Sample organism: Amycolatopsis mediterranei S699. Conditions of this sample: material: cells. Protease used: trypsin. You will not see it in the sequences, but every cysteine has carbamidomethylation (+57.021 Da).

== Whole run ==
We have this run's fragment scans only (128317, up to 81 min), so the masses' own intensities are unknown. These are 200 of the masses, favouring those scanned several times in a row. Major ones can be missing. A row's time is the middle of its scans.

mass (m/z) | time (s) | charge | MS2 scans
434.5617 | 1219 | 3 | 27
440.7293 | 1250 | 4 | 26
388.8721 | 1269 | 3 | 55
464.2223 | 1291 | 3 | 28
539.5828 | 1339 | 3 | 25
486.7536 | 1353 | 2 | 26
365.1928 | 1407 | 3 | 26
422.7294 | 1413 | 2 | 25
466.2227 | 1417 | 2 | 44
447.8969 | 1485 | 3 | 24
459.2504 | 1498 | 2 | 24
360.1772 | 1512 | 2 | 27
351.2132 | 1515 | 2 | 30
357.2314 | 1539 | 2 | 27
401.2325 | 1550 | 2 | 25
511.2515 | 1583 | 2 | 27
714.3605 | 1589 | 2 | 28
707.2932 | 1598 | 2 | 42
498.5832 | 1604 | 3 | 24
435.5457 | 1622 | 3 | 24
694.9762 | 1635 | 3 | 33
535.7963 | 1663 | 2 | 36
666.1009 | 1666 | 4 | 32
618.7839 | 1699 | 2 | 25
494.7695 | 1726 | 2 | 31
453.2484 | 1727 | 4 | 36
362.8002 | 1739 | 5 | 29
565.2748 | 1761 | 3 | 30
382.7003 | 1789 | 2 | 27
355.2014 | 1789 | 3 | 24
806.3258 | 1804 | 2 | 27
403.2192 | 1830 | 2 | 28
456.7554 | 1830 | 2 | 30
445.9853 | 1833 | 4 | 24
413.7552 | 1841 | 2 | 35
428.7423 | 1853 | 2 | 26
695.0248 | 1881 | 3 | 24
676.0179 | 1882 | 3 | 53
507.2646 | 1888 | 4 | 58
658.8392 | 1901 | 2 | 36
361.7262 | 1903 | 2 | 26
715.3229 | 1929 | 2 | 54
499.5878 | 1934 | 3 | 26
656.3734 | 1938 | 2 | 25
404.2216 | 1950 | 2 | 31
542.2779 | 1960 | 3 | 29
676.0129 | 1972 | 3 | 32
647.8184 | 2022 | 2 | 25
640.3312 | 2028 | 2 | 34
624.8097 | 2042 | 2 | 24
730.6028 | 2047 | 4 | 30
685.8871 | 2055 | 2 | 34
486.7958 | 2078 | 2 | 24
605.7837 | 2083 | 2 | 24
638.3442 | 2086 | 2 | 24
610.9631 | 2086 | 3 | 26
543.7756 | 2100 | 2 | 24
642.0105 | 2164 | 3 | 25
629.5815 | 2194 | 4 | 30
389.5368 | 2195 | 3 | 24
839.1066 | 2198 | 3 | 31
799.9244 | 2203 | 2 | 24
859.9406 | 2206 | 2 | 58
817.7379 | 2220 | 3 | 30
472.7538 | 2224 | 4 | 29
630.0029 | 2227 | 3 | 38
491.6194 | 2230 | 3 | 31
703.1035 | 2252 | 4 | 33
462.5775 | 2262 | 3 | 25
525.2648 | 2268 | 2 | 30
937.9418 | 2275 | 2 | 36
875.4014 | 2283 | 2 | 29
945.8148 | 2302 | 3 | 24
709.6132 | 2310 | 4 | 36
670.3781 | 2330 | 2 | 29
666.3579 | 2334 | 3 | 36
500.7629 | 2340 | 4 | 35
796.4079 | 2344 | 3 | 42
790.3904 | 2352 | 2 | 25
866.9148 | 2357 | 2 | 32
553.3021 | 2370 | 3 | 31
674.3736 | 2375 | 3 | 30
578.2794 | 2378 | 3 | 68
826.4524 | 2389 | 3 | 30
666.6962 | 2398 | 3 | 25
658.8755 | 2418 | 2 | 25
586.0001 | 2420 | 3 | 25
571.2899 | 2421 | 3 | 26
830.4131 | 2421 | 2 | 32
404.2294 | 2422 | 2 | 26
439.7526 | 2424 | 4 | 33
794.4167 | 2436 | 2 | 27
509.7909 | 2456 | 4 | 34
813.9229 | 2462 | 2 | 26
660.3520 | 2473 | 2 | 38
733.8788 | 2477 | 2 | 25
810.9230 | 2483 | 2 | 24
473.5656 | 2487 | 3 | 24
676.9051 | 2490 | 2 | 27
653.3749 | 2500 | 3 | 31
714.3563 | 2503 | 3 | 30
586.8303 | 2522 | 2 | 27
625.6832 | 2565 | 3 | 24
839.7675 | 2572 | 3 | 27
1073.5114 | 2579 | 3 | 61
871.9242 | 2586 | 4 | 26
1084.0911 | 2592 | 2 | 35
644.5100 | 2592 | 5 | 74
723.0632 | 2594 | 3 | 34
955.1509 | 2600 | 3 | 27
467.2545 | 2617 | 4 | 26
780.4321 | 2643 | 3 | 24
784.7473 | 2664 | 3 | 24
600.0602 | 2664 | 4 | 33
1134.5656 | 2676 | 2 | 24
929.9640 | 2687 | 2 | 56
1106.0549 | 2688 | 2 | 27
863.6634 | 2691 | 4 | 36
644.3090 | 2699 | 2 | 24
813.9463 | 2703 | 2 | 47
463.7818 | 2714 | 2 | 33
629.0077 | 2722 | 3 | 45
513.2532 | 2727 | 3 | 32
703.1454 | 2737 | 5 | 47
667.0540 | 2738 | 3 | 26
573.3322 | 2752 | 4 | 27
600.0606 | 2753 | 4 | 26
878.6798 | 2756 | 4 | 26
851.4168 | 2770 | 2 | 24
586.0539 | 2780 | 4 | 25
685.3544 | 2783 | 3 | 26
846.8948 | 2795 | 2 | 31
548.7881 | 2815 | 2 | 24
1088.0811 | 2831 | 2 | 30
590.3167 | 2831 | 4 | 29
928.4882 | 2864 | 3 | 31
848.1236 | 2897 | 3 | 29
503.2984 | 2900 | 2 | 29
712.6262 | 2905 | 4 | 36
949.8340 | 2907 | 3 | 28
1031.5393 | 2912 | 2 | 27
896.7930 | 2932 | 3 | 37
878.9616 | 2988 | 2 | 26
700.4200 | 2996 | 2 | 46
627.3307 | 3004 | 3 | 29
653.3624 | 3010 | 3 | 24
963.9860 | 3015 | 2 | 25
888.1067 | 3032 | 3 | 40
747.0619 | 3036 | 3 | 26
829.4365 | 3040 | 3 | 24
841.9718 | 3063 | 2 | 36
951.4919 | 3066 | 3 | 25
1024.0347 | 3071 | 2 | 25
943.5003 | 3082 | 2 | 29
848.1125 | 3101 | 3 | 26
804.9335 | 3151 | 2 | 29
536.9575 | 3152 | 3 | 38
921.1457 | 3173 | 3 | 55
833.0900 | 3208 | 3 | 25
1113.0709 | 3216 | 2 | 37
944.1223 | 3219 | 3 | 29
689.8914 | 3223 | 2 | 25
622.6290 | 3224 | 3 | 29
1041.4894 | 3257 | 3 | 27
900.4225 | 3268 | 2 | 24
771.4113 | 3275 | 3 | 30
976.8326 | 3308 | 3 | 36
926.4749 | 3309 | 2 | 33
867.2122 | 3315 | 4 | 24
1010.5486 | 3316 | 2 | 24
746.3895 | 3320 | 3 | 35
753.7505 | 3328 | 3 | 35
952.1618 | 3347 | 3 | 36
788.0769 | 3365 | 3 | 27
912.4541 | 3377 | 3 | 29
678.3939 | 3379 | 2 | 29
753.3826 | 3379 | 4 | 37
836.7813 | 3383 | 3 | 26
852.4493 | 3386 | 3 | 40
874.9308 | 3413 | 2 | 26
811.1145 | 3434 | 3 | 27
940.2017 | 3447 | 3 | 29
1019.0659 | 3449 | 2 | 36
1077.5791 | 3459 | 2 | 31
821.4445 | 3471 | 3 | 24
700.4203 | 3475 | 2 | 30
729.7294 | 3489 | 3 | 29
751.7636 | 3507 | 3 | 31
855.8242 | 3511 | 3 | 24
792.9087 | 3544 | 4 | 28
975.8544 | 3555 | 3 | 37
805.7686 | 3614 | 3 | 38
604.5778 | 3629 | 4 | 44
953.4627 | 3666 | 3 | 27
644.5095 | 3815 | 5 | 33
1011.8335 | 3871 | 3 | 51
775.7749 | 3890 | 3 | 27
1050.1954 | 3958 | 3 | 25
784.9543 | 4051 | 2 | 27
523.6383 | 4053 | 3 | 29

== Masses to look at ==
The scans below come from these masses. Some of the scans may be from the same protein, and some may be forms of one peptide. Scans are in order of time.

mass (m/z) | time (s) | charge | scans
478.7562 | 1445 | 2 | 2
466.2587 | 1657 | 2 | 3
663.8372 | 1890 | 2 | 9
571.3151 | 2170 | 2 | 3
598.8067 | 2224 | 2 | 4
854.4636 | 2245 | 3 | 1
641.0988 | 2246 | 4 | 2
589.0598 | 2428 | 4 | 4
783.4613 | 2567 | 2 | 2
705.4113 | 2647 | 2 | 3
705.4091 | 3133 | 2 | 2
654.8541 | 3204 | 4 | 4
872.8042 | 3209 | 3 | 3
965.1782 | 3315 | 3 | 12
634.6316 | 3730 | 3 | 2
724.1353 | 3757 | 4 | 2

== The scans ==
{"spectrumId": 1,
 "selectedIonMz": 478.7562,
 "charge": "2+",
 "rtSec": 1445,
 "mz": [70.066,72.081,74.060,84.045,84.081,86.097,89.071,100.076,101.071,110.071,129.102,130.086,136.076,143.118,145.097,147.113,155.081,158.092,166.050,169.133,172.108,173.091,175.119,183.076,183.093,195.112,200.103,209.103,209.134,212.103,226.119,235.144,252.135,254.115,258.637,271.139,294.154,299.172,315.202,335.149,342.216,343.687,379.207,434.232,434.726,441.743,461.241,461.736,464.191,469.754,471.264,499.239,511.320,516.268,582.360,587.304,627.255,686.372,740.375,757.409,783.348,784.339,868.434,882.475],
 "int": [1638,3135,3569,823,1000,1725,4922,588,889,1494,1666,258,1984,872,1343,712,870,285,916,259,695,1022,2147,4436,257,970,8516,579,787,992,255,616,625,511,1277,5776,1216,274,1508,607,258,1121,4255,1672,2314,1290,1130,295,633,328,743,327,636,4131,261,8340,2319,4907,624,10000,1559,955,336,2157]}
What each peak is: 72.08 immonium V; 84.05 immonium Q-NH3; 101.07 immonium Q; 110.07 immonium H; 158.09 y1-NH3; 172.11 a2; 175.12 y1; 183.08 b2-NH3; 200.10 b2; 209.10 internal AH; 254.12 b3-NH3; 258.64 y4^2+; 271.14 b3; 294.15 y5^2+; 299.17 internal QAV; 343.69 y6^2+; 379.21 y3; 434.73 y8-NH3^2+; 469.75 precursor-H2O^2+; 499.24 y4-NH3; 516.27 y4; 587.30 y5; 686.37 y6; 757.41 y7; 868.43 y8-NH3
ID: AQAVAHGFR (near certain)

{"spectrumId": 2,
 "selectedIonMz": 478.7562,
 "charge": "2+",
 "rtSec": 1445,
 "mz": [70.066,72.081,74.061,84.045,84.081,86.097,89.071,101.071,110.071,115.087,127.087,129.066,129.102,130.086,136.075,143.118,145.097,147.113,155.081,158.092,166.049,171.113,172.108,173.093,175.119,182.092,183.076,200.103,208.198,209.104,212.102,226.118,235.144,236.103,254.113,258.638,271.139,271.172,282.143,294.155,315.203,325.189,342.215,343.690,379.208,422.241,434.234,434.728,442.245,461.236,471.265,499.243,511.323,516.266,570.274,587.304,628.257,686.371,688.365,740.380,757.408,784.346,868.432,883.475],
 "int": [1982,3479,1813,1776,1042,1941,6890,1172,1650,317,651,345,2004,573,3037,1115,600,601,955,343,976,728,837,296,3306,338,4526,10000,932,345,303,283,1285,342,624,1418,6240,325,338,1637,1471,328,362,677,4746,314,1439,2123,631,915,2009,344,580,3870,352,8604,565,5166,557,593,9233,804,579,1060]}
Same precursor as scan 1 and at about the same time. Recurring here: that scan's y3, y4, y4^2+, y5, y5^2+, y6, y6^2+ and y7.
What each peak is: 72.08 immonium V; 84.05 immonium Q-NH3; 101.07 immonium Q; 110.07 immonium H; 143.12 internal AV-CO; 158.09 y1-NH3; 171.11 internal AV; 172.11 a2; 175.12 y1; 182.09 b2-H2O; 183.08 b2-NH3; 200.10 b2; 209.10 internal AH; 254.11 b3-NH3; 258.64 y4^2+; 271.14 b3; 294.16 y5^2+; 343.69 y6^2+; 379.21 y3; 434.73 y8-NH3^2+; 499.24 y4-NH3; 516.27 y4; 570.27 y5-NH3; 587.30 y5; 686.37 y6; 740.38 y7-NH3; 757.41 y7
ID: AQAVAHGFR (near certain)

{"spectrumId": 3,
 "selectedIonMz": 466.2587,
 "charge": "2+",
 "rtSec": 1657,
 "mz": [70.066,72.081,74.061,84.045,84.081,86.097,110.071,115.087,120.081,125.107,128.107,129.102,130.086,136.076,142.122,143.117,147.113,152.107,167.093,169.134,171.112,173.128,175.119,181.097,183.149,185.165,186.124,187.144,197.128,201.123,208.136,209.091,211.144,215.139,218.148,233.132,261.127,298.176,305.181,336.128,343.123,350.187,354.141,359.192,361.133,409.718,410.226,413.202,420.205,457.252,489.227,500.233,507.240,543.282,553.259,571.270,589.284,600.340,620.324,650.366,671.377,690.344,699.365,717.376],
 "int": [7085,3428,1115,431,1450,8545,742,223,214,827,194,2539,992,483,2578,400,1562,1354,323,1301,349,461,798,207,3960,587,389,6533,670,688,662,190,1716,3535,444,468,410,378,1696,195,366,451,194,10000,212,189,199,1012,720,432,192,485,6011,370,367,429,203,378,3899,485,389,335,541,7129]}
What each peak is: 70.07 immonium P; 74.06 immonium T; 84.08 immonium K-NH3; 86.10 immonium L/I; 129.10 y1-H2O; 130.09 y1-NH3; 147.11 y1; 183.15 internal PL-CO; 187.14 a2; 197.13 b2-H2O; 201.12 y2-NH3; 211.14 internal PL; 215.14 b2; 218.15 y2; 298.18 internal PLS; 305.18 y3; 350.19 y7-H2O^2+; 359.19 y7^2+; 361.13 internal SDSA; 409.72 y8^2+; 413.20 internal PLSD; 420.21 y4; 457.25 precursor-H2O^2+; 489.23 y5-H2O; 500.23 internal PLSDS; 507.24 y5; 571.27 internal PLSDSA; 620.32 y6; 699.37 y7-H2O; 717.38 y7
ID: LTPLSDSAK (near certain)

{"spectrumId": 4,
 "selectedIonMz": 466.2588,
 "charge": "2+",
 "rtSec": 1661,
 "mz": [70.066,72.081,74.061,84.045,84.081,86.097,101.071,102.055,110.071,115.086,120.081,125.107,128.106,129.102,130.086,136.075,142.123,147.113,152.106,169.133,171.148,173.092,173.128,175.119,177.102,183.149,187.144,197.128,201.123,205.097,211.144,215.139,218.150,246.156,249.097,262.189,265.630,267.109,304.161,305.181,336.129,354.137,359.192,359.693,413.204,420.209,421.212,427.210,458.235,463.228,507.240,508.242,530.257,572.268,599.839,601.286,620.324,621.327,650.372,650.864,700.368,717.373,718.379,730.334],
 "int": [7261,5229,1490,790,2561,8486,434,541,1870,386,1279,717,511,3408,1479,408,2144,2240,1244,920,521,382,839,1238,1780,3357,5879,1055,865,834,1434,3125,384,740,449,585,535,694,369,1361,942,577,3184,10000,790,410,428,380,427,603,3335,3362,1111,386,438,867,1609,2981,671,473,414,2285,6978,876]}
The same precursor as scan 3 and at about the same time. Shared peaks include scan 3's y1, y2, y3, y4, y5, y6, y7 and y7^2+.
What each peak is: 70.07 immonium P; 74.06 immonium T; 84.08 immonium K-NH3; 86.10 immonium L/I; 129.10 y1-H2O; 130.09 y1-NH3; 147.11 y1; 187.14 a2; 197.13 b2-H2O; 201.12 y2-NH3; 215.14 b2; 218.15 y2; 305.18 y3; 359.19 y7^2+; 413.20 internal PLSD; 420.21 y4; 507.24 y5; 620.32 y6; 717.37 y7
ID: LTPLSDSAK (near certain)

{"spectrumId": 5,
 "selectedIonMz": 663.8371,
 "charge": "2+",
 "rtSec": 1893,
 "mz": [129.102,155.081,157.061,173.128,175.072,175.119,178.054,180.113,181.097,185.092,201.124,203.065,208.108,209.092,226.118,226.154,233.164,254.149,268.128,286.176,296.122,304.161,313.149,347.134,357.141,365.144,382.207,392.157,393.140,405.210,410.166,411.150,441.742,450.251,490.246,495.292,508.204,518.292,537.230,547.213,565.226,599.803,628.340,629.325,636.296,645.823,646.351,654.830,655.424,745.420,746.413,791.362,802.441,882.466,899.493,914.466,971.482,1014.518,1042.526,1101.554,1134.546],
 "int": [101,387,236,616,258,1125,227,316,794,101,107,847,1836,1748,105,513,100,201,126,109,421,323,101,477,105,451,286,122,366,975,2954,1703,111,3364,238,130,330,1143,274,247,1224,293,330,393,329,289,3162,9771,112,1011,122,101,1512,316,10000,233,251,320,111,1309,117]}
What each peak is: 155.08 internal PG; 175.07 internal SD-CO; 175.12 y1; 185.09 internal PS; 203.07 internal SD; 208.11 b2-H2O; 209.09 b2-NH3; 226.12 b2; 254.15 internal PGV; 296.12 b3-NH3; 304.16 y2; 313.15 b3; 357.14 internal SDPG; 382.21 internal PGVQ; 405.21 y3; 410.17 b4-H2O; 411.15 b4-NH3; 441.74 y8-NH3^2+; 450.25 y8^2+; 495.29 internal PGVQL; 508.20 b5-NH3; 518.29 y4; 565.23 b6-NH3; 599.80 y11^2+; 628.34 y5-H2O; 629.33 y5-NH3; 646.35 y5; 654.83 precursor-H2O^2+; 745.42 y6; 791.36 b8-H2O; 802.44 y7; 882.47 y8-NH3; 899.49 y8; 1014.52 y9; 1101.55 y10; 1134.55 b11-H2O
ID: QPSDPGVQLTER (near certain)

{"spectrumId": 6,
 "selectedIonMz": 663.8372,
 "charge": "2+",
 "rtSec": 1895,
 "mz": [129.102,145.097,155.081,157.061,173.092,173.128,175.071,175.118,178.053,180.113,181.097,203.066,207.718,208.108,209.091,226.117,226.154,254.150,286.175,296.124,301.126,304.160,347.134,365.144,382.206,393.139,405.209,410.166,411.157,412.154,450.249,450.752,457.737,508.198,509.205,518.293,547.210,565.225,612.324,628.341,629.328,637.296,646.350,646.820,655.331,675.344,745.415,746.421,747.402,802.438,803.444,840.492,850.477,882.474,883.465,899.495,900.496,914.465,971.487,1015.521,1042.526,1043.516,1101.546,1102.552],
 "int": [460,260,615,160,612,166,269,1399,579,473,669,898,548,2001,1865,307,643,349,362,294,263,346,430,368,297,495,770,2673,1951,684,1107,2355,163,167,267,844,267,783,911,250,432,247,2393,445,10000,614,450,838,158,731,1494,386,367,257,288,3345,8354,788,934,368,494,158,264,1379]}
Same precursor as scan 5 and at about the same time. Shared peaks include scan 5's y3, y4, y5, y6, y7, y8, y8^2+ and y10.
What each peak is: 155.08 internal PG; 175.07 internal SD-CO; 175.12 y1; 203.07 internal SD; 208.11 b2-H2O; 209.09 b2-NH3; 226.12 b2; 254.15 internal PGV; 296.12 b3-NH3; 304.16 y2; 382.21 internal PGVQ; 405.21 y3; 410.17 b4-H2O; 450.25 y8^2+; 508.20 b5-NH3; 518.29 y4; 565.23 b6-NH3; 628.34 y5-H2O; 629.33 y5-NH3; 646.35 y5; 745.42 y6; 802.44 y7; 882.47 y8-NH3; 899.50 y8; 1101.55 y10
ID: QPSDPGVQLTER (near certain)

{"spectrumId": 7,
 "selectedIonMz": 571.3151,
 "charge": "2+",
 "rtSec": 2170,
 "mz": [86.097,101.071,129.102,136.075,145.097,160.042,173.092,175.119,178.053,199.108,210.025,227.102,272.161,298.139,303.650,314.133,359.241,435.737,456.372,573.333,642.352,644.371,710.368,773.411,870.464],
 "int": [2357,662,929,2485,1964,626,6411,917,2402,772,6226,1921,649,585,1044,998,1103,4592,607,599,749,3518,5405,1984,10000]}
What each peak is: 86.10 immonium L/I; 145.10 a2; 173.09 b2; 175.12 y1; 199.11 internal PE-CO; 227.10 internal PE; 272.16 b3; 298.14 internal PEA; 359.24 y3; 435.74 y8^2+; 573.33 y5; 644.37 y6; 773.41 y7; 870.46 y8
ID: TAVPEAVDIAR (near certain)

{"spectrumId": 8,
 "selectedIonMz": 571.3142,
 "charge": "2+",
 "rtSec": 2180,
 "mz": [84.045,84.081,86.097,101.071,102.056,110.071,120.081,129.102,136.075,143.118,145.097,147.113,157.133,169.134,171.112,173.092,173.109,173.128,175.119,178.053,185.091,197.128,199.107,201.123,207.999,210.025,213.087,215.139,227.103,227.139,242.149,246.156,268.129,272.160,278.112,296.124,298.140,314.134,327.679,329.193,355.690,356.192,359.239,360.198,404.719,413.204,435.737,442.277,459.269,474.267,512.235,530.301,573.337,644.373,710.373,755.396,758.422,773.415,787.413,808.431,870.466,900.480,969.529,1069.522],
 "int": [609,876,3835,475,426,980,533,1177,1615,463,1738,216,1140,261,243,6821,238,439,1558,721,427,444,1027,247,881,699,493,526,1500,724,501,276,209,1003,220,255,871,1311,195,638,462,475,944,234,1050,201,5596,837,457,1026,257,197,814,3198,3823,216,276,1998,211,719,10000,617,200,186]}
The same precursor as scan 7 and at about the same time. The peaks in common include that scan's b3, y1, y3, y5, y6, y7, y8 and y8^2+.
What each peak is: 84.05 immonium E-H2O; 86.10 immonium L/I; 102.06 immonium E; 143.12 internal AV-CO; 145.10 a2; 169.13 internal VP-CO; 171.11 internal AV; 173.09 b2; 175.12 y1; 197.13 internal VP; 199.11 internal PE-CO; 227.10 internal PE; 246.16 y2; 272.16 b3; 298.14 internal PEA; 359.24 y3; 435.74 y8^2+; 474.27 y4; 512.24 internal PEAVD; 573.34 y5; 644.37 y6; 773.42 y7; 870.47 y8; 969.53 y9
ID: TAVPEAVDIAR (near certain)

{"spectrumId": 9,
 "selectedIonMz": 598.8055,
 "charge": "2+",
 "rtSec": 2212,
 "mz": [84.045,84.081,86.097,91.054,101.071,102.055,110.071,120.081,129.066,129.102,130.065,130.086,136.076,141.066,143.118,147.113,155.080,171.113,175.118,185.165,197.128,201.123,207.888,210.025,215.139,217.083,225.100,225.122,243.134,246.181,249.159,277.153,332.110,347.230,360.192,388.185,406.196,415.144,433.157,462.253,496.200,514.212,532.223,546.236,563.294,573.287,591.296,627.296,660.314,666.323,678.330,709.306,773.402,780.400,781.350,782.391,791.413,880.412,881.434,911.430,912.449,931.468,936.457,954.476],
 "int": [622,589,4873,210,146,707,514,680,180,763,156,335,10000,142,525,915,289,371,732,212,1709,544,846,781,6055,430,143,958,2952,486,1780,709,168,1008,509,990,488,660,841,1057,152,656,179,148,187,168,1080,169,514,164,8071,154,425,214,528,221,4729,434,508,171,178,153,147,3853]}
What each peak is: 84.05 immonium E-H2O; 84.08 immonium K-NH3; 86.10 immonium L/I; 102.06 a1; 129.10 y1-H2O; 130.09 y1-NH3; 136.08 immonium Y; 147.11 y1; 201.12 internal LS; 215.14 a2; 217.08 internal SE; 225.12 b2-H2O; 243.13 b2; 246.18 y2; 249.16 internal LY-CO; 277.15 internal LY; 332.11 internal SED; 347.23 y3; 388.19 b3-H2O; 406.20 b3; 433.16 internal SEDT; 462.25 y4; 573.29 y5-H2O; 591.30 y5; 660.31 y6-H2O; 678.33 y6; 773.40 y7-H2O; 791.41 y7; 936.46 y8-H2O; 954.48 y8
ID: ELYLSEDTVK (near certain)

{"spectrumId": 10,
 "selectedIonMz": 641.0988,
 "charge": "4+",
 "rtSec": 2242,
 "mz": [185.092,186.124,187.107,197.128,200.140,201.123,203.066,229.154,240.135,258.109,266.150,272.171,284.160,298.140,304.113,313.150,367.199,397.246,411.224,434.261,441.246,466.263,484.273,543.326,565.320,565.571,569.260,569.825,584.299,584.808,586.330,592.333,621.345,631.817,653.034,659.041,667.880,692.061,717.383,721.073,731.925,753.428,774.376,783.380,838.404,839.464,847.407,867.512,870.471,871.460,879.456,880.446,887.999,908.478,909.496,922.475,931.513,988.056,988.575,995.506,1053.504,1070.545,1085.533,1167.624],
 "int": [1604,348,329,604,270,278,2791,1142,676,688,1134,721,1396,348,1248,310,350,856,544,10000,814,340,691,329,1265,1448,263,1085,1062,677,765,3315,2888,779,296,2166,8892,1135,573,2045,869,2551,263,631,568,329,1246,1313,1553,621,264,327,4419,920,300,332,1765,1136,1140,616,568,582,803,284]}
What each peak is: 185.09 internal PS; 187.11 internal SV; 197.13 internal PV; 201.12 internal LS; 203.07 b2; 266.15 internal PSV-H2O; 284.16 internal PSV; 304.11 b3; 313.15 internal PSQ; 397.25 internal PSVL; 434.26 y8^2+; 441.25 internal PSQK; 484.27 internal PSVLS; 543.33 y5; 565.32 y22^4+; 565.57 y22^4+ isotope; 569.26 b6-H2O; 569.83 y11^2+; 592.33 y17^3+; 621.35 y18^3+; 659.04 y19^3+; 667.88 y13^2+; 692.06 y20^3+; 721.07 y21^3+; 731.93 y14^2+; 753.43 y22^3+; 839.46 y16^2+; 867.51 y8; 888.00 y17^2+; 931.51 y18^2+; 988.06 y19^2+
ID: SDTPSVLSPSQKPVGVDPARPSIAR (near certain)

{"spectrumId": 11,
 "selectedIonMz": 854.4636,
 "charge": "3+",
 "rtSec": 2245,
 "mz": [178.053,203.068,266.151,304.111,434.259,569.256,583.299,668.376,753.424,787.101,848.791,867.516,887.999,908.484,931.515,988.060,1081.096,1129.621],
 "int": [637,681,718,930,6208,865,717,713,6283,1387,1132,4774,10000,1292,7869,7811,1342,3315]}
The same neutral mass as scan 10, in a different charge state and at about the same time. Shared peaks include scan 10's b2, b3, y8, y8^2+, y17^2+, y18^2+ and y19^2+.
What each peak is: 203.07 b2; 304.11 b3; 434.26 y8^2+; 569.26 b6-H2O; 753.42 y7-NH3; 848.79 precursor-NH3^3+; 867.52 y8; 888.00 y17^2+; 931.52 y18^2+; 988.06 y19^2+; 1081.10 y21^2+; 1129.62 y22^2+
ID: SDTPSVLSPSQKPVGVDPARPSIAR (very likely)

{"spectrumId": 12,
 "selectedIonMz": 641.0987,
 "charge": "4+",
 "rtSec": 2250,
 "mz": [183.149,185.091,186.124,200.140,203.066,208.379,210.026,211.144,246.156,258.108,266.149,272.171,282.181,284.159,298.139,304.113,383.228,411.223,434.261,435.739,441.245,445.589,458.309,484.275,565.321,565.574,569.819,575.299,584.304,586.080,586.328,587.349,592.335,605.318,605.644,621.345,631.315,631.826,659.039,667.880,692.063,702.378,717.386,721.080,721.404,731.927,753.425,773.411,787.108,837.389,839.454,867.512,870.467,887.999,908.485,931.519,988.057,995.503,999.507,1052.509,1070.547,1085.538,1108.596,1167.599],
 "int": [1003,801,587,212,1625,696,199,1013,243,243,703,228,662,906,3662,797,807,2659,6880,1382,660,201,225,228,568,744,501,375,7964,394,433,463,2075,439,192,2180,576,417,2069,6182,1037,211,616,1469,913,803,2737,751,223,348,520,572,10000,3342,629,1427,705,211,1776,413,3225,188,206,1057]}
Same precursor as scan 10 and at about the same time. The peaks in common include scan 10's y18^2+, y18^3+, y19^2+, y19^3+, y20^3+, y21^3+, y22^3+ and y22^4+.
What each peak is: 185.09 internal PS; 203.07 b2; 246.16 y2; 266.15 internal PSV-H2O; 284.16 internal PSV; 304.11 b3; 434.26 y8^2+; 441.25 internal PSQK; 445.59 y13^3+; 484.28 internal PSVLS; 565.32 y22^4+; 565.57 y22^4+ isotope; 569.82 y11^2+; 592.34 y17^3+; 621.35 y18^3+; 659.04 y19^3+; 667.88 y13^2+; 692.06 y20^3+; 721.08 y21^3+; 731.93 y14^2+; 753.43 y22^3+; 787.11 y23^3+; 867.51 y8; 888.00 y17^2+; 931.52 y18^2+; 988.06 y19^2+
ID: SDTPSVLSPSQKPVGVDPARPSIAR (near certain)
Probably co-isolated: IPAEPADELVAR (2+), giving 211.14 b2; 282.18 b3; 411.22 b4; 458.31 y4; 587.35 y5; 702.38 y6; 773.41 y7; 870.47 y8; 999.51 y9; 1070.55 y10; 1167.60 y11

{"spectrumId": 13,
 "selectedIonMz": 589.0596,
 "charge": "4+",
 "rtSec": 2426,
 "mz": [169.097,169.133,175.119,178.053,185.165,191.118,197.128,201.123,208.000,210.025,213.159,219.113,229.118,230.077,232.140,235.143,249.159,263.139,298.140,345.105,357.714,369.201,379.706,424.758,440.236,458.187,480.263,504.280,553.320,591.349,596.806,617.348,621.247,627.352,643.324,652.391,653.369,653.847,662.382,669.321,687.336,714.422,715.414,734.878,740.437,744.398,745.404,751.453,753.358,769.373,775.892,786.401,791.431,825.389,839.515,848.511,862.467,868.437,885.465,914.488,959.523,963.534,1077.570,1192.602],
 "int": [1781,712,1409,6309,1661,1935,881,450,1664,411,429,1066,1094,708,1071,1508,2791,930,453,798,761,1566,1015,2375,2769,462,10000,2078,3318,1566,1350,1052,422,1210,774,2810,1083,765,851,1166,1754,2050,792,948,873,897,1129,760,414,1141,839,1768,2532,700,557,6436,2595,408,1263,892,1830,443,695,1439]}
What each peak is: 175.12 y1; 201.12 a2; 229.12 b2; 232.14 y2; 345.11 internal DND; 369.20 y3; 424.76 y8^2+; 440.24 y4; 458.19 internal IDND; 553.32 y5; 596.81 y11^2+; 652.39 y6; 669.32 b6-H2O; 687.34 b6; 734.88 y13^2+; 751.45 y7; 753.36 b13^2+; 769.37 b7-NH3; 775.89 y14-NH3^2+; 786.40 b7; 848.51 y8; 868.44 b8-NH3; 885.47 b8; 963.53 y9; 1077.57 y10; 1192.60 y11
ID: IDKDNTVVYIDNDPVVLAHGR (near certain)

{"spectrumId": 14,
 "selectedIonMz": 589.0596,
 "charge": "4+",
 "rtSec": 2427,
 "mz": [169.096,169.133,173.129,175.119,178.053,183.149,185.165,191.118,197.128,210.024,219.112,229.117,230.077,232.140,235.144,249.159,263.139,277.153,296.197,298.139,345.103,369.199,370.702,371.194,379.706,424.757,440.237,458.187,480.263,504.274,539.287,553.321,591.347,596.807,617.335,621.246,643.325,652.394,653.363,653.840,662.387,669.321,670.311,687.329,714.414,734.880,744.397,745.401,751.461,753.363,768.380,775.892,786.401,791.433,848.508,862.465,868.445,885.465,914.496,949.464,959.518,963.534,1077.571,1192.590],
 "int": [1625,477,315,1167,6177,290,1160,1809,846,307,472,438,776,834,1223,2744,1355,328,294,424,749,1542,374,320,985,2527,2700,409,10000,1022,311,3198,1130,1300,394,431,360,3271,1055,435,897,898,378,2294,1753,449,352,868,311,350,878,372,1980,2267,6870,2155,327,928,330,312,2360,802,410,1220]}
Same precursor as scan 13 and at about the same time. Recurring here: scan 13's y7, y8, y8^2+, y9, y10, y11, y11^2+ and y13^2+.
What each peak is: 169.13 internal PV-CO; 175.12 y1; 197.13 internal PV; 229.12 b2; 230.08 internal DN; 232.14 y2; 235.14 internal VY-CO; 249.16 internal YI-CO; 263.14 internal VY; 277.15 internal YI; 296.20 internal PVV; 345.10 internal DND; 369.20 y3; 424.76 y8^2+; 440.24 y4; 458.19 internal IDND; 539.29 y10^2+; 553.32 y5; 596.81 y11^2+; 652.39 y6; 669.32 b6-H2O; 670.31 b6-NH3; 687.33 b6; 734.88 y13^2+; 751.46 y7; 753.36 b13^2+; 768.38 b7-H2O; 775.89 y14-NH3^2+; 786.40 b7; 848.51 y8; 868.45 b8-NH3; 885.47 b8; 963.53 y9; 1077.57 y10; 1192.59 y11
ID: IDKDNTVVYIDNDPVVLAHGR (near certain)

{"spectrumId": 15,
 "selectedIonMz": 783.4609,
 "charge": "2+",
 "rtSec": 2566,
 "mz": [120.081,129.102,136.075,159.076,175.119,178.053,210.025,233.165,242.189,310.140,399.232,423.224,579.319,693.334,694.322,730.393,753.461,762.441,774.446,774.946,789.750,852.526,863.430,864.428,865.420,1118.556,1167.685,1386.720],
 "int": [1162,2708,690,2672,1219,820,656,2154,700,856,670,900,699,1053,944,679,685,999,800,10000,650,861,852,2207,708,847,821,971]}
What each peak is: 175.12 y1; 399.23 b3; 753.46 b6; 774.45 precursor-H2O^2+; 774.95 precursor-NH3^2+; 852.53 b7; 1167.69 y12
ID: RIEQILVSGPLGAGR (very likely)

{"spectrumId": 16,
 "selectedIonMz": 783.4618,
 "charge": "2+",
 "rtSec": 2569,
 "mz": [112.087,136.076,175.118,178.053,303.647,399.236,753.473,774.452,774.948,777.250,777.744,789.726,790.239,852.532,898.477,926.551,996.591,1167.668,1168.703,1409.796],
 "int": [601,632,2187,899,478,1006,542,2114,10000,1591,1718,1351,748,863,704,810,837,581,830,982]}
The same precursor as scan 15 and at about the same time. Shared peaks include that scan's b3, b6, b7, y1 and y12.
What each peak is: 112.09 immonium R-NH3; 175.12 y1; 399.24 b3; 753.47 b6; 774.45 precursor-H2O^2+; 774.95 precursor-NH3^2+; 852.53 b7; 926.55 y10; 996.59 b9; 1167.67 y12; 1409.80 y14
ID: RIEQILVSGPLGAGR (near certain)

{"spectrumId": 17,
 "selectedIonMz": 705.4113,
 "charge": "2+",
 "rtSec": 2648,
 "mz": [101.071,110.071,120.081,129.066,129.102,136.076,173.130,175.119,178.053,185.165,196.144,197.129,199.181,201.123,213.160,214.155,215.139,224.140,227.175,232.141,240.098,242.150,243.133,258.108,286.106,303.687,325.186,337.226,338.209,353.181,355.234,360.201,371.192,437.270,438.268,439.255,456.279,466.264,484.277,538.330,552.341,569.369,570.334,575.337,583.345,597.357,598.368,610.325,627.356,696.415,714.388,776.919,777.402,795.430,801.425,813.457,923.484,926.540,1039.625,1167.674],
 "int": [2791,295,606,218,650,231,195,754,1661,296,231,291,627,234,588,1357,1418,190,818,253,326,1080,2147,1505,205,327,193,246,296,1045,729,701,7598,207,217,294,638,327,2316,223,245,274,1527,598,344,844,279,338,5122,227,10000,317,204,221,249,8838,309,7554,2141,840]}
Compared with scan 15, this peptide measures about 156.10 Da lighter. The peaks in common include that scan's y1 and y12. Shifted by that mass: scan 15's b3 to 243.13 (b2 here), b6 to 597.36 (b5 here).
What each peak is: 101.07 immonium Q; 129.07 internal GA; 175.12 y1; 185.17 internal LV-CO; 199.18 internal IL-CO; 213.16 internal LV; 214.16 internal QI-CO; 215.14 a2; 227.18 internal IL; 232.14 y2; 240.10 internal EQ-H2O; 242.15 internal QI; 243.13 b2; 258.11 internal EQ; 325.19 internal GPLG; 353.18 b3-H2O; 355.23 internal QIL; 360.20 y4; 371.19 b3; 456.28 a4; 466.26 b4-H2O; 484.28 b4; 569.37 a5; 570.33 y6; 575.34 y12-H2O^2+; 597.36 b5; 610.33 y7-NH3; 627.36 y7; 714.39 y8; 813.46 y9; 926.54 y10; 1039.63 y11; 1167.67 y12
ID: IEQILVSGPLGAGR (near certain)

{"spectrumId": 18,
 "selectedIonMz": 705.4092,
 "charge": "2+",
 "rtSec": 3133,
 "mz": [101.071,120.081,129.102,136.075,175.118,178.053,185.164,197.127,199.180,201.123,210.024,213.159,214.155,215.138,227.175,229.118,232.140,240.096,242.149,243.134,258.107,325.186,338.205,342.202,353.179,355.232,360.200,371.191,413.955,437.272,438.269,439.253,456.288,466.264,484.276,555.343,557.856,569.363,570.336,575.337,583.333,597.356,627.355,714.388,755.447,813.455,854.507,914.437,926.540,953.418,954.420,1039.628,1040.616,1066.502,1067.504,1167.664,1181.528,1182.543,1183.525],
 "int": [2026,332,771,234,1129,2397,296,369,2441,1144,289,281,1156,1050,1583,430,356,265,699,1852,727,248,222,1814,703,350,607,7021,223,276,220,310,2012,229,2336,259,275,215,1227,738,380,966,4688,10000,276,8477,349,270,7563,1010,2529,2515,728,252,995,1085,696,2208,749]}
The same precursor as scan 17, but 8 min later. Shared peaks include scan 17's y2, y4, y6, y7, y8, y9, y10 and y11.
What each peak is: 101.07 immonium Q; 175.12 y1; 185.16 internal LV-CO; 199.18 internal IL-CO; 213.16 internal LV; 214.16 internal QI-CO; 215.14 a2; 227.18 internal IL; 232.14 y2; 240.10 internal EQ-H2O; 242.15 internal QI; 243.13 b2; 258.11 internal EQ; 325.19 internal GPLG; 353.18 b3-H2O; 355.23 internal QIL; 360.20 y4; 371.19 b3; 466.26 b4-H2O; 484.28 b4; 569.36 a5; 570.34 y6; 575.34 y12-H2O^2+; 597.36 b5; 627.36 y7; 714.39 y8; 813.46 y9; 926.54 y10; 1039.63 y11
ID: IEQILVSGPLGAGR (near certain)

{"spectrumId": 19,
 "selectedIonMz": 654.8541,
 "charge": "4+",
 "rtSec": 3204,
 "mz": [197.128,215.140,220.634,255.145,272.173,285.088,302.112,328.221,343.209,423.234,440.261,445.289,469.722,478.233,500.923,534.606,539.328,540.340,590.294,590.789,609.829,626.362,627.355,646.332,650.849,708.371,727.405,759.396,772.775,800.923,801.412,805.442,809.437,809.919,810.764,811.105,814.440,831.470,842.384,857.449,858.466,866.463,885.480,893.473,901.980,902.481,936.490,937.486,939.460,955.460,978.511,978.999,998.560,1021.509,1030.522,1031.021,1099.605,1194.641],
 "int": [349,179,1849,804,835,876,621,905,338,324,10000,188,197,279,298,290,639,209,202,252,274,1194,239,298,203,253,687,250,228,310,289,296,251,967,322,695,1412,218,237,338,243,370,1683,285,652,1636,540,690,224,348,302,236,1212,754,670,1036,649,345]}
What each peak is: 197.13 internal VP; 215.14 internal TL; 220.63 y4^2+; 255.15 y2-NH3; 272.17 y2; 302.11 b2; 343.21 y3; 423.23 y4-NH3; 440.26 y4; 469.72 b8-NH3^2+; 478.23 b8^2+; 539.33 y5; 590.29 b11-NH3^2+; 609.83 y12-H2O^2+; 626.36 y6; 727.41 y7; 759.40 b14^2+; 800.92 b15-H2O^2+; 801.41 b15-NH3^2+; 809.92 b15^2+; 810.76 y24^3+; 811.11 y24^3+ isotope; 814.44 y8; 831.47 y17^2+; 842.38 b7; 857.45 b16-H2O^2+; 866.46 b16^2+; 885.48 y9; 893.47 b17-NH3^2+; 901.98 b17^2+; 936.49 b18-H2O^2+; 955.46 b8; 998.56 y10; 1030.52 b20-H2O^2+; 1031.02 b20-NH3^2+; 1099.61 y11
ID: WDASRPELVAALAHTLASTSVPAPR (near certain)

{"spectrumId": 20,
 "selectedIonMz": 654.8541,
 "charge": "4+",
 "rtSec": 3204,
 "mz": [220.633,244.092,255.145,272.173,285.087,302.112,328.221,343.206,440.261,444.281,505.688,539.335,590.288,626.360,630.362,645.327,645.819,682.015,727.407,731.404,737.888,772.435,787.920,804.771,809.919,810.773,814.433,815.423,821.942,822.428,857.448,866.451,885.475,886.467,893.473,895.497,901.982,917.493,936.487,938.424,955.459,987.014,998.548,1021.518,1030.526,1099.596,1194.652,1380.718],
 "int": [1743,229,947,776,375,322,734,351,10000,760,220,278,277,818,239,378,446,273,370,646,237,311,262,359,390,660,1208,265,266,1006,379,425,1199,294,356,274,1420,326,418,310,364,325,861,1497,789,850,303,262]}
Same precursor as scan 19 and at about the same time. Recurring here: that scan's y5, y6, y7, y8, y9, y10, y11 and y24^3+.
What each peak is: 220.63 y4^2+; 255.15 y2-NH3; 272.17 y2; 302.11 b2; 343.21 y3; 440.26 y4; 539.34 y5; 590.29 b11-NH3^2+; 626.36 y6; 727.41 y7; 772.44 y23^3+; 809.92 b15^2+; 810.77 y24^3+; 814.43 y8; 857.45 b16-H2O^2+; 866.45 b16^2+; 885.48 y9; 893.47 b17-NH3^2+; 901.98 b17^2+; 936.49 b18-H2O^2+; 938.42 b8-NH3; 955.46 b8; 987.01 b19-H2O^2+; 998.55 y10; 1030.53 b20-H2O^2+; 1099.60 y11; 1380.72 b13
ID: WDASRPELVAALAHTLASTSVPAPR (near certain)

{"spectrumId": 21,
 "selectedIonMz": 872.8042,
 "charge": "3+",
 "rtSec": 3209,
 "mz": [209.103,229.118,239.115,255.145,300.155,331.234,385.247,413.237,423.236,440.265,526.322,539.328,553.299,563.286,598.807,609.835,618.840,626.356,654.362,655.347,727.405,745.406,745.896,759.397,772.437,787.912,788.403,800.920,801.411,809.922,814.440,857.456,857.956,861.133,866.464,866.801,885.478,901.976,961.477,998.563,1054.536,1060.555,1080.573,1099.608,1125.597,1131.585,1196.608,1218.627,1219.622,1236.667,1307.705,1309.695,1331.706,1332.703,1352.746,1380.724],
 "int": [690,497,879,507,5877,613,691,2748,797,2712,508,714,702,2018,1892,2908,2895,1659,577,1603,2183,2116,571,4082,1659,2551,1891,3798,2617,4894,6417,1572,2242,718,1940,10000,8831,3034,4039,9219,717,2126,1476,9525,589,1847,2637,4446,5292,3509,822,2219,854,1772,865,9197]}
Same neutral mass as scan 19, at another charge and at about the same time. Shared peaks include scan 19's y4, y5, y6, y7, y8, y9, y10 and y11.
What each peak is: 209.10 internal AH; 239.12 internal HT; 255.15 y2-NH3; 423.24 y4-NH3; 440.27 y4; 539.33 y5; 563.29 b10^2+; 598.81 b11^2+; 609.84 y12-H2O^2+; 618.84 y12^2+; 626.36 y6; 654.36 y13^2+; 655.35 b12^2+; 727.41 y7; 759.40 b14^2+; 772.44 y23^3+; 800.92 b15-H2O^2+; 801.41 b15-NH3^2+; 809.92 b15^2+; 814.44 y8; 857.46 b16-H2O^2+; 857.96 b16-NH3^2+; 866.46 b16^2+; 866.80 precursor-H2O^3+; 885.48 y9; 901.98 b17^2+; 998.56 y10; 1054.54 b9; 1080.57 b21-NH3^2+; 1099.61 y11; 1196.61 b11; 1219.62 y12-NH3; 1236.67 y12; 1307.71 y13; 1309.70 b12; 1380.72 b13
ID: WDASRPELVAALAHTLASTSVPAPR (near certain)
Probably co-isolated: AVEILSAVTDADLDALK (2+), giving 300.16 b3; 331.23 y3; 413.24 b4; 526.32 b5; 745.41 y7; 961.48 y9; 1060.56 y10; 1131.59 y11; 1218.63 y12; 1331.71 y13

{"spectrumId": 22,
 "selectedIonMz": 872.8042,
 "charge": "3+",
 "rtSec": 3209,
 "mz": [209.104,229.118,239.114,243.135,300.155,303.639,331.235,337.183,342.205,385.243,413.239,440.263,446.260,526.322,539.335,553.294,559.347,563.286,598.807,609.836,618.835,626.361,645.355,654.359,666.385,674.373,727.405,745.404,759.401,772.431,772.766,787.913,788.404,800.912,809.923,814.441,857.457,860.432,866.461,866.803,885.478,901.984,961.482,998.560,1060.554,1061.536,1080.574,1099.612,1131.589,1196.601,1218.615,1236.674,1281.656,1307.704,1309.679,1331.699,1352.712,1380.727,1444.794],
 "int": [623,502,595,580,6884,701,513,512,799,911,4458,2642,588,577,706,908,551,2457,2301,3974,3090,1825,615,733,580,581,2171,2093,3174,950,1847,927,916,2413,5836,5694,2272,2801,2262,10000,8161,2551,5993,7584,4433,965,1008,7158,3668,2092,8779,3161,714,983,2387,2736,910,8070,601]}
Same precursor as scan 21 and at about the same time. Shared peaks include scan 21's y9, y10, y11, y12, y12^2+, y13, y13^2+ and y23^3+.
What each peak is: 209.10 internal AH; 239.11 internal HT; 243.14 internal EL; 342.21 internal ELV; 440.26 y4; 539.34 y5; 563.29 b10^2+; 598.81 b11^2+; 609.84 y12-H2O^2+; 618.84 y12^2+; 626.36 y6; 645.36 y13-H2O^2+; 654.36 y13^2+; 727.41 y7; 759.40 b14^2+; 772.43 y23^3+; 772.77 y23^3+ isotope; 800.91 b15-H2O^2+; 809.92 b15^2+; 814.44 y8; 857.46 b16-H2O^2+; 866.46 b16^2+; 866.80 precursor-H2O^3+; 885.48 y9; 901.98 b17^2+; 998.56 y10; 1080.57 b21-NH3^2+; 1099.61 y11; 1196.60 b11; 1236.67 y12; 1307.70 y13; 1309.68 b12; 1380.73 b13
ID: WDASRPELVAALAHTLASTSVPAPR (near certain)
Probably co-isolated: AVEILSAVTDADLDALK (2+), giving 300.16 b3; 331.24 y3; 413.24 b4; 446.26 y4; 526.32 b5; 559.35 y5; 674.37 y6; 745.40 y7; 860.43 y8; 961.48 y9; 1060.55 y10; 1131.59 y11; 1218.62 y12; 1331.70 y13; 1444.79 y14

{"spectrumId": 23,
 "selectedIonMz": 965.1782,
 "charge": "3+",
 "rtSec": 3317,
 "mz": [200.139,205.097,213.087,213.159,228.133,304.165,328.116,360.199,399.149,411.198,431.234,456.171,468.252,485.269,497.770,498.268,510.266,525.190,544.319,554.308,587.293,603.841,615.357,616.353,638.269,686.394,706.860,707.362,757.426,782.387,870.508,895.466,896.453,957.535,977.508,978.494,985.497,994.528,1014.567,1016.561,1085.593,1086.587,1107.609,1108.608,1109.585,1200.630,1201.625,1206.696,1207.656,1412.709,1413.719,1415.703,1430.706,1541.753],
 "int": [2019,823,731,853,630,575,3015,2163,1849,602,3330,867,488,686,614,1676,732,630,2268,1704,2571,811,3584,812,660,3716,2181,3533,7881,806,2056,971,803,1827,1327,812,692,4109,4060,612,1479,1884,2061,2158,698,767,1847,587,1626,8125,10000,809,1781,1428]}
What each peak is: 205.10 internal FG; 213.09 internal PD; 213.16 b2; 304.17 internal VFG; 328.12 internal PDD; 360.20 y4; 399.15 internal APDD; 411.20 internal ANPQ; 431.23 y5; 456.17 internal PDDAG; 468.25 b5-NH3; 485.27 b5; 510.27 internal PQANV; 544.32 y6; 615.36 y7; 686.39 y8; 706.86 y16^2+; 707.36 y16^2+ isotope; 757.43 y9; 870.51 y10; 895.47 b9; 957.54 y11; 977.51 b10-NH3; 994.53 b10; 1014.57 y12; 1085.59 y13; 1086.59 y13 isotope; 1107.61 b11; 1108.61 b11 isotope; 1200.63 y14; 1206.70 b12; 1412.71 y16; 1413.72 y16 isotope
ID: LVSANPQANVIVFGAPDDAGSIAAAIAGGAR (near certain)

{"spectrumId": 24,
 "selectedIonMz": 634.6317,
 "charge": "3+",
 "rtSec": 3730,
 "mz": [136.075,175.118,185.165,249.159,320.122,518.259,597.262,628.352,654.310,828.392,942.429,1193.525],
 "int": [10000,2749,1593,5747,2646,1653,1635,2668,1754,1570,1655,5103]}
What each peak is: 136.08 immonium Y; 175.12 y1; 249.16 a2; 320.12 internal DGF; 518.26 y4; 597.26 y10^2+; 828.39 y6; 942.43 y7; 1193.53 y10
ID: IYDGFLGGHNFYEVDR (very likely)

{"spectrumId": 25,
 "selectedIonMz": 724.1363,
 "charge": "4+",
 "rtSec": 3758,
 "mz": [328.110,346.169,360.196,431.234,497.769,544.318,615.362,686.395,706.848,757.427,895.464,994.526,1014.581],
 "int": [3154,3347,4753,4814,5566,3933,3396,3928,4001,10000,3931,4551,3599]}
The same neutral mass as scan 23, at another charge, but 7 min later. Shared peaks include scan 23's y4, y5, y6, y7, y8, y9, y12 and y16^2+.
What each peak is: 328.11 internal PDD; 360.20 y4; 431.23 y5; 544.32 y6; 615.36 y7; 686.40 y8; 706.85 y16^2+; 757.43 y9; 895.46 b9; 994.53 b10; 1014.58 y12
ID: LVSANPQANVIVFGAPDDAGSIAAAIAGGAR (very likely)

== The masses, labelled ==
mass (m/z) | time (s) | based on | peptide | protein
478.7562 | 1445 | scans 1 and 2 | AQAVAHGFR | Two-component system response regulator (A0A9R0NRF7)
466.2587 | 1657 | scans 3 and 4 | LTPLSDSAK | S-adenosyl methyltransferase (A0A9R0P193)
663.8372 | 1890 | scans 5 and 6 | QPSDPGVQLTER | Two-component system response regulator (A0A9R0NRF7)
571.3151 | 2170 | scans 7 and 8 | TAVPEAVDIAR | S-adenosyl methyltransferase (A0A9R0P193)
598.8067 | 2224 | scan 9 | ELYLSEDTVK | Two-component system response regulator (A0A9R0NRF7)
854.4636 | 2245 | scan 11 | SDTPSVLSPSQKPVGVDPARPSIAR | S-adenosyl methyltransferase (A0A9R0P193)
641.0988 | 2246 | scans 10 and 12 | SDTPSVLSPSQKPVGVDPARPSIAR | S-adenosyl methyltransferase (A0A9R0P193)
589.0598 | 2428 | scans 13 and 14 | IDKDNTVVYIDNDPVVLAHGR | S-adenosyl methyltransferase (A0A9R0P193)
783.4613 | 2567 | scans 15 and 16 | RIEQILVSGPLGAGR | S-adenosyl methyltransferase (A0A9R0P193)
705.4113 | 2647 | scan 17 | IEQILVSGPLGAGR | S-adenosyl methyltransferase (A0A9R0P193)
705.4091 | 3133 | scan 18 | IEQILVSGPLGAGR | S-adenosyl methyltransferase (A0A9R0P193)
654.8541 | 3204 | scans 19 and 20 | WDASRPELVAALAHTLASTSVPAPR | Two-component system response regulator (A0A9R0NRF7)
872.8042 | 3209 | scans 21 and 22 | WDASRPELVAALAHTLASTSVPAPR | Two-component system response regulator (A0A9R0NRF7)
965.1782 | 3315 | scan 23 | LVSANPQANVIVFGAPDDAGSIAAAIAGGAR | Two-component system response regulator (A0A9R0NRF7)
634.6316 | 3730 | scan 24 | IYDGFLGGHNFYEVDR | S-adenosyl methyltransferase (A0A9R0P193)
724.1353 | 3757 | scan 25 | LVSANPQANVIVFGAPDDAGSIAAAIAGGAR | Two-component system response regulator (A0A9R0NRF7)

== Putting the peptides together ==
- Scans 1, 2, 5, 6, 9, 19, 20, 21, 22, 23 and 25: 5 peptides of Two-component system response regulator (RAM_03910, A0A9R0NRF7). These scans cover residues 69-99, 104-140, 160-169 and 185-193 of its 198 residues.
- Scans 3, 4, 7, 8, 10, 11, 12, 13, 14, 15, 16, 17, 18 and 24: 7 peptides of S-adenosyl methyltransferase (RAM_29985, A0A9R0P193). These scans cover residues 2-42, 50-60, 102-122, 212-226 and 266-274 of its 284 residues.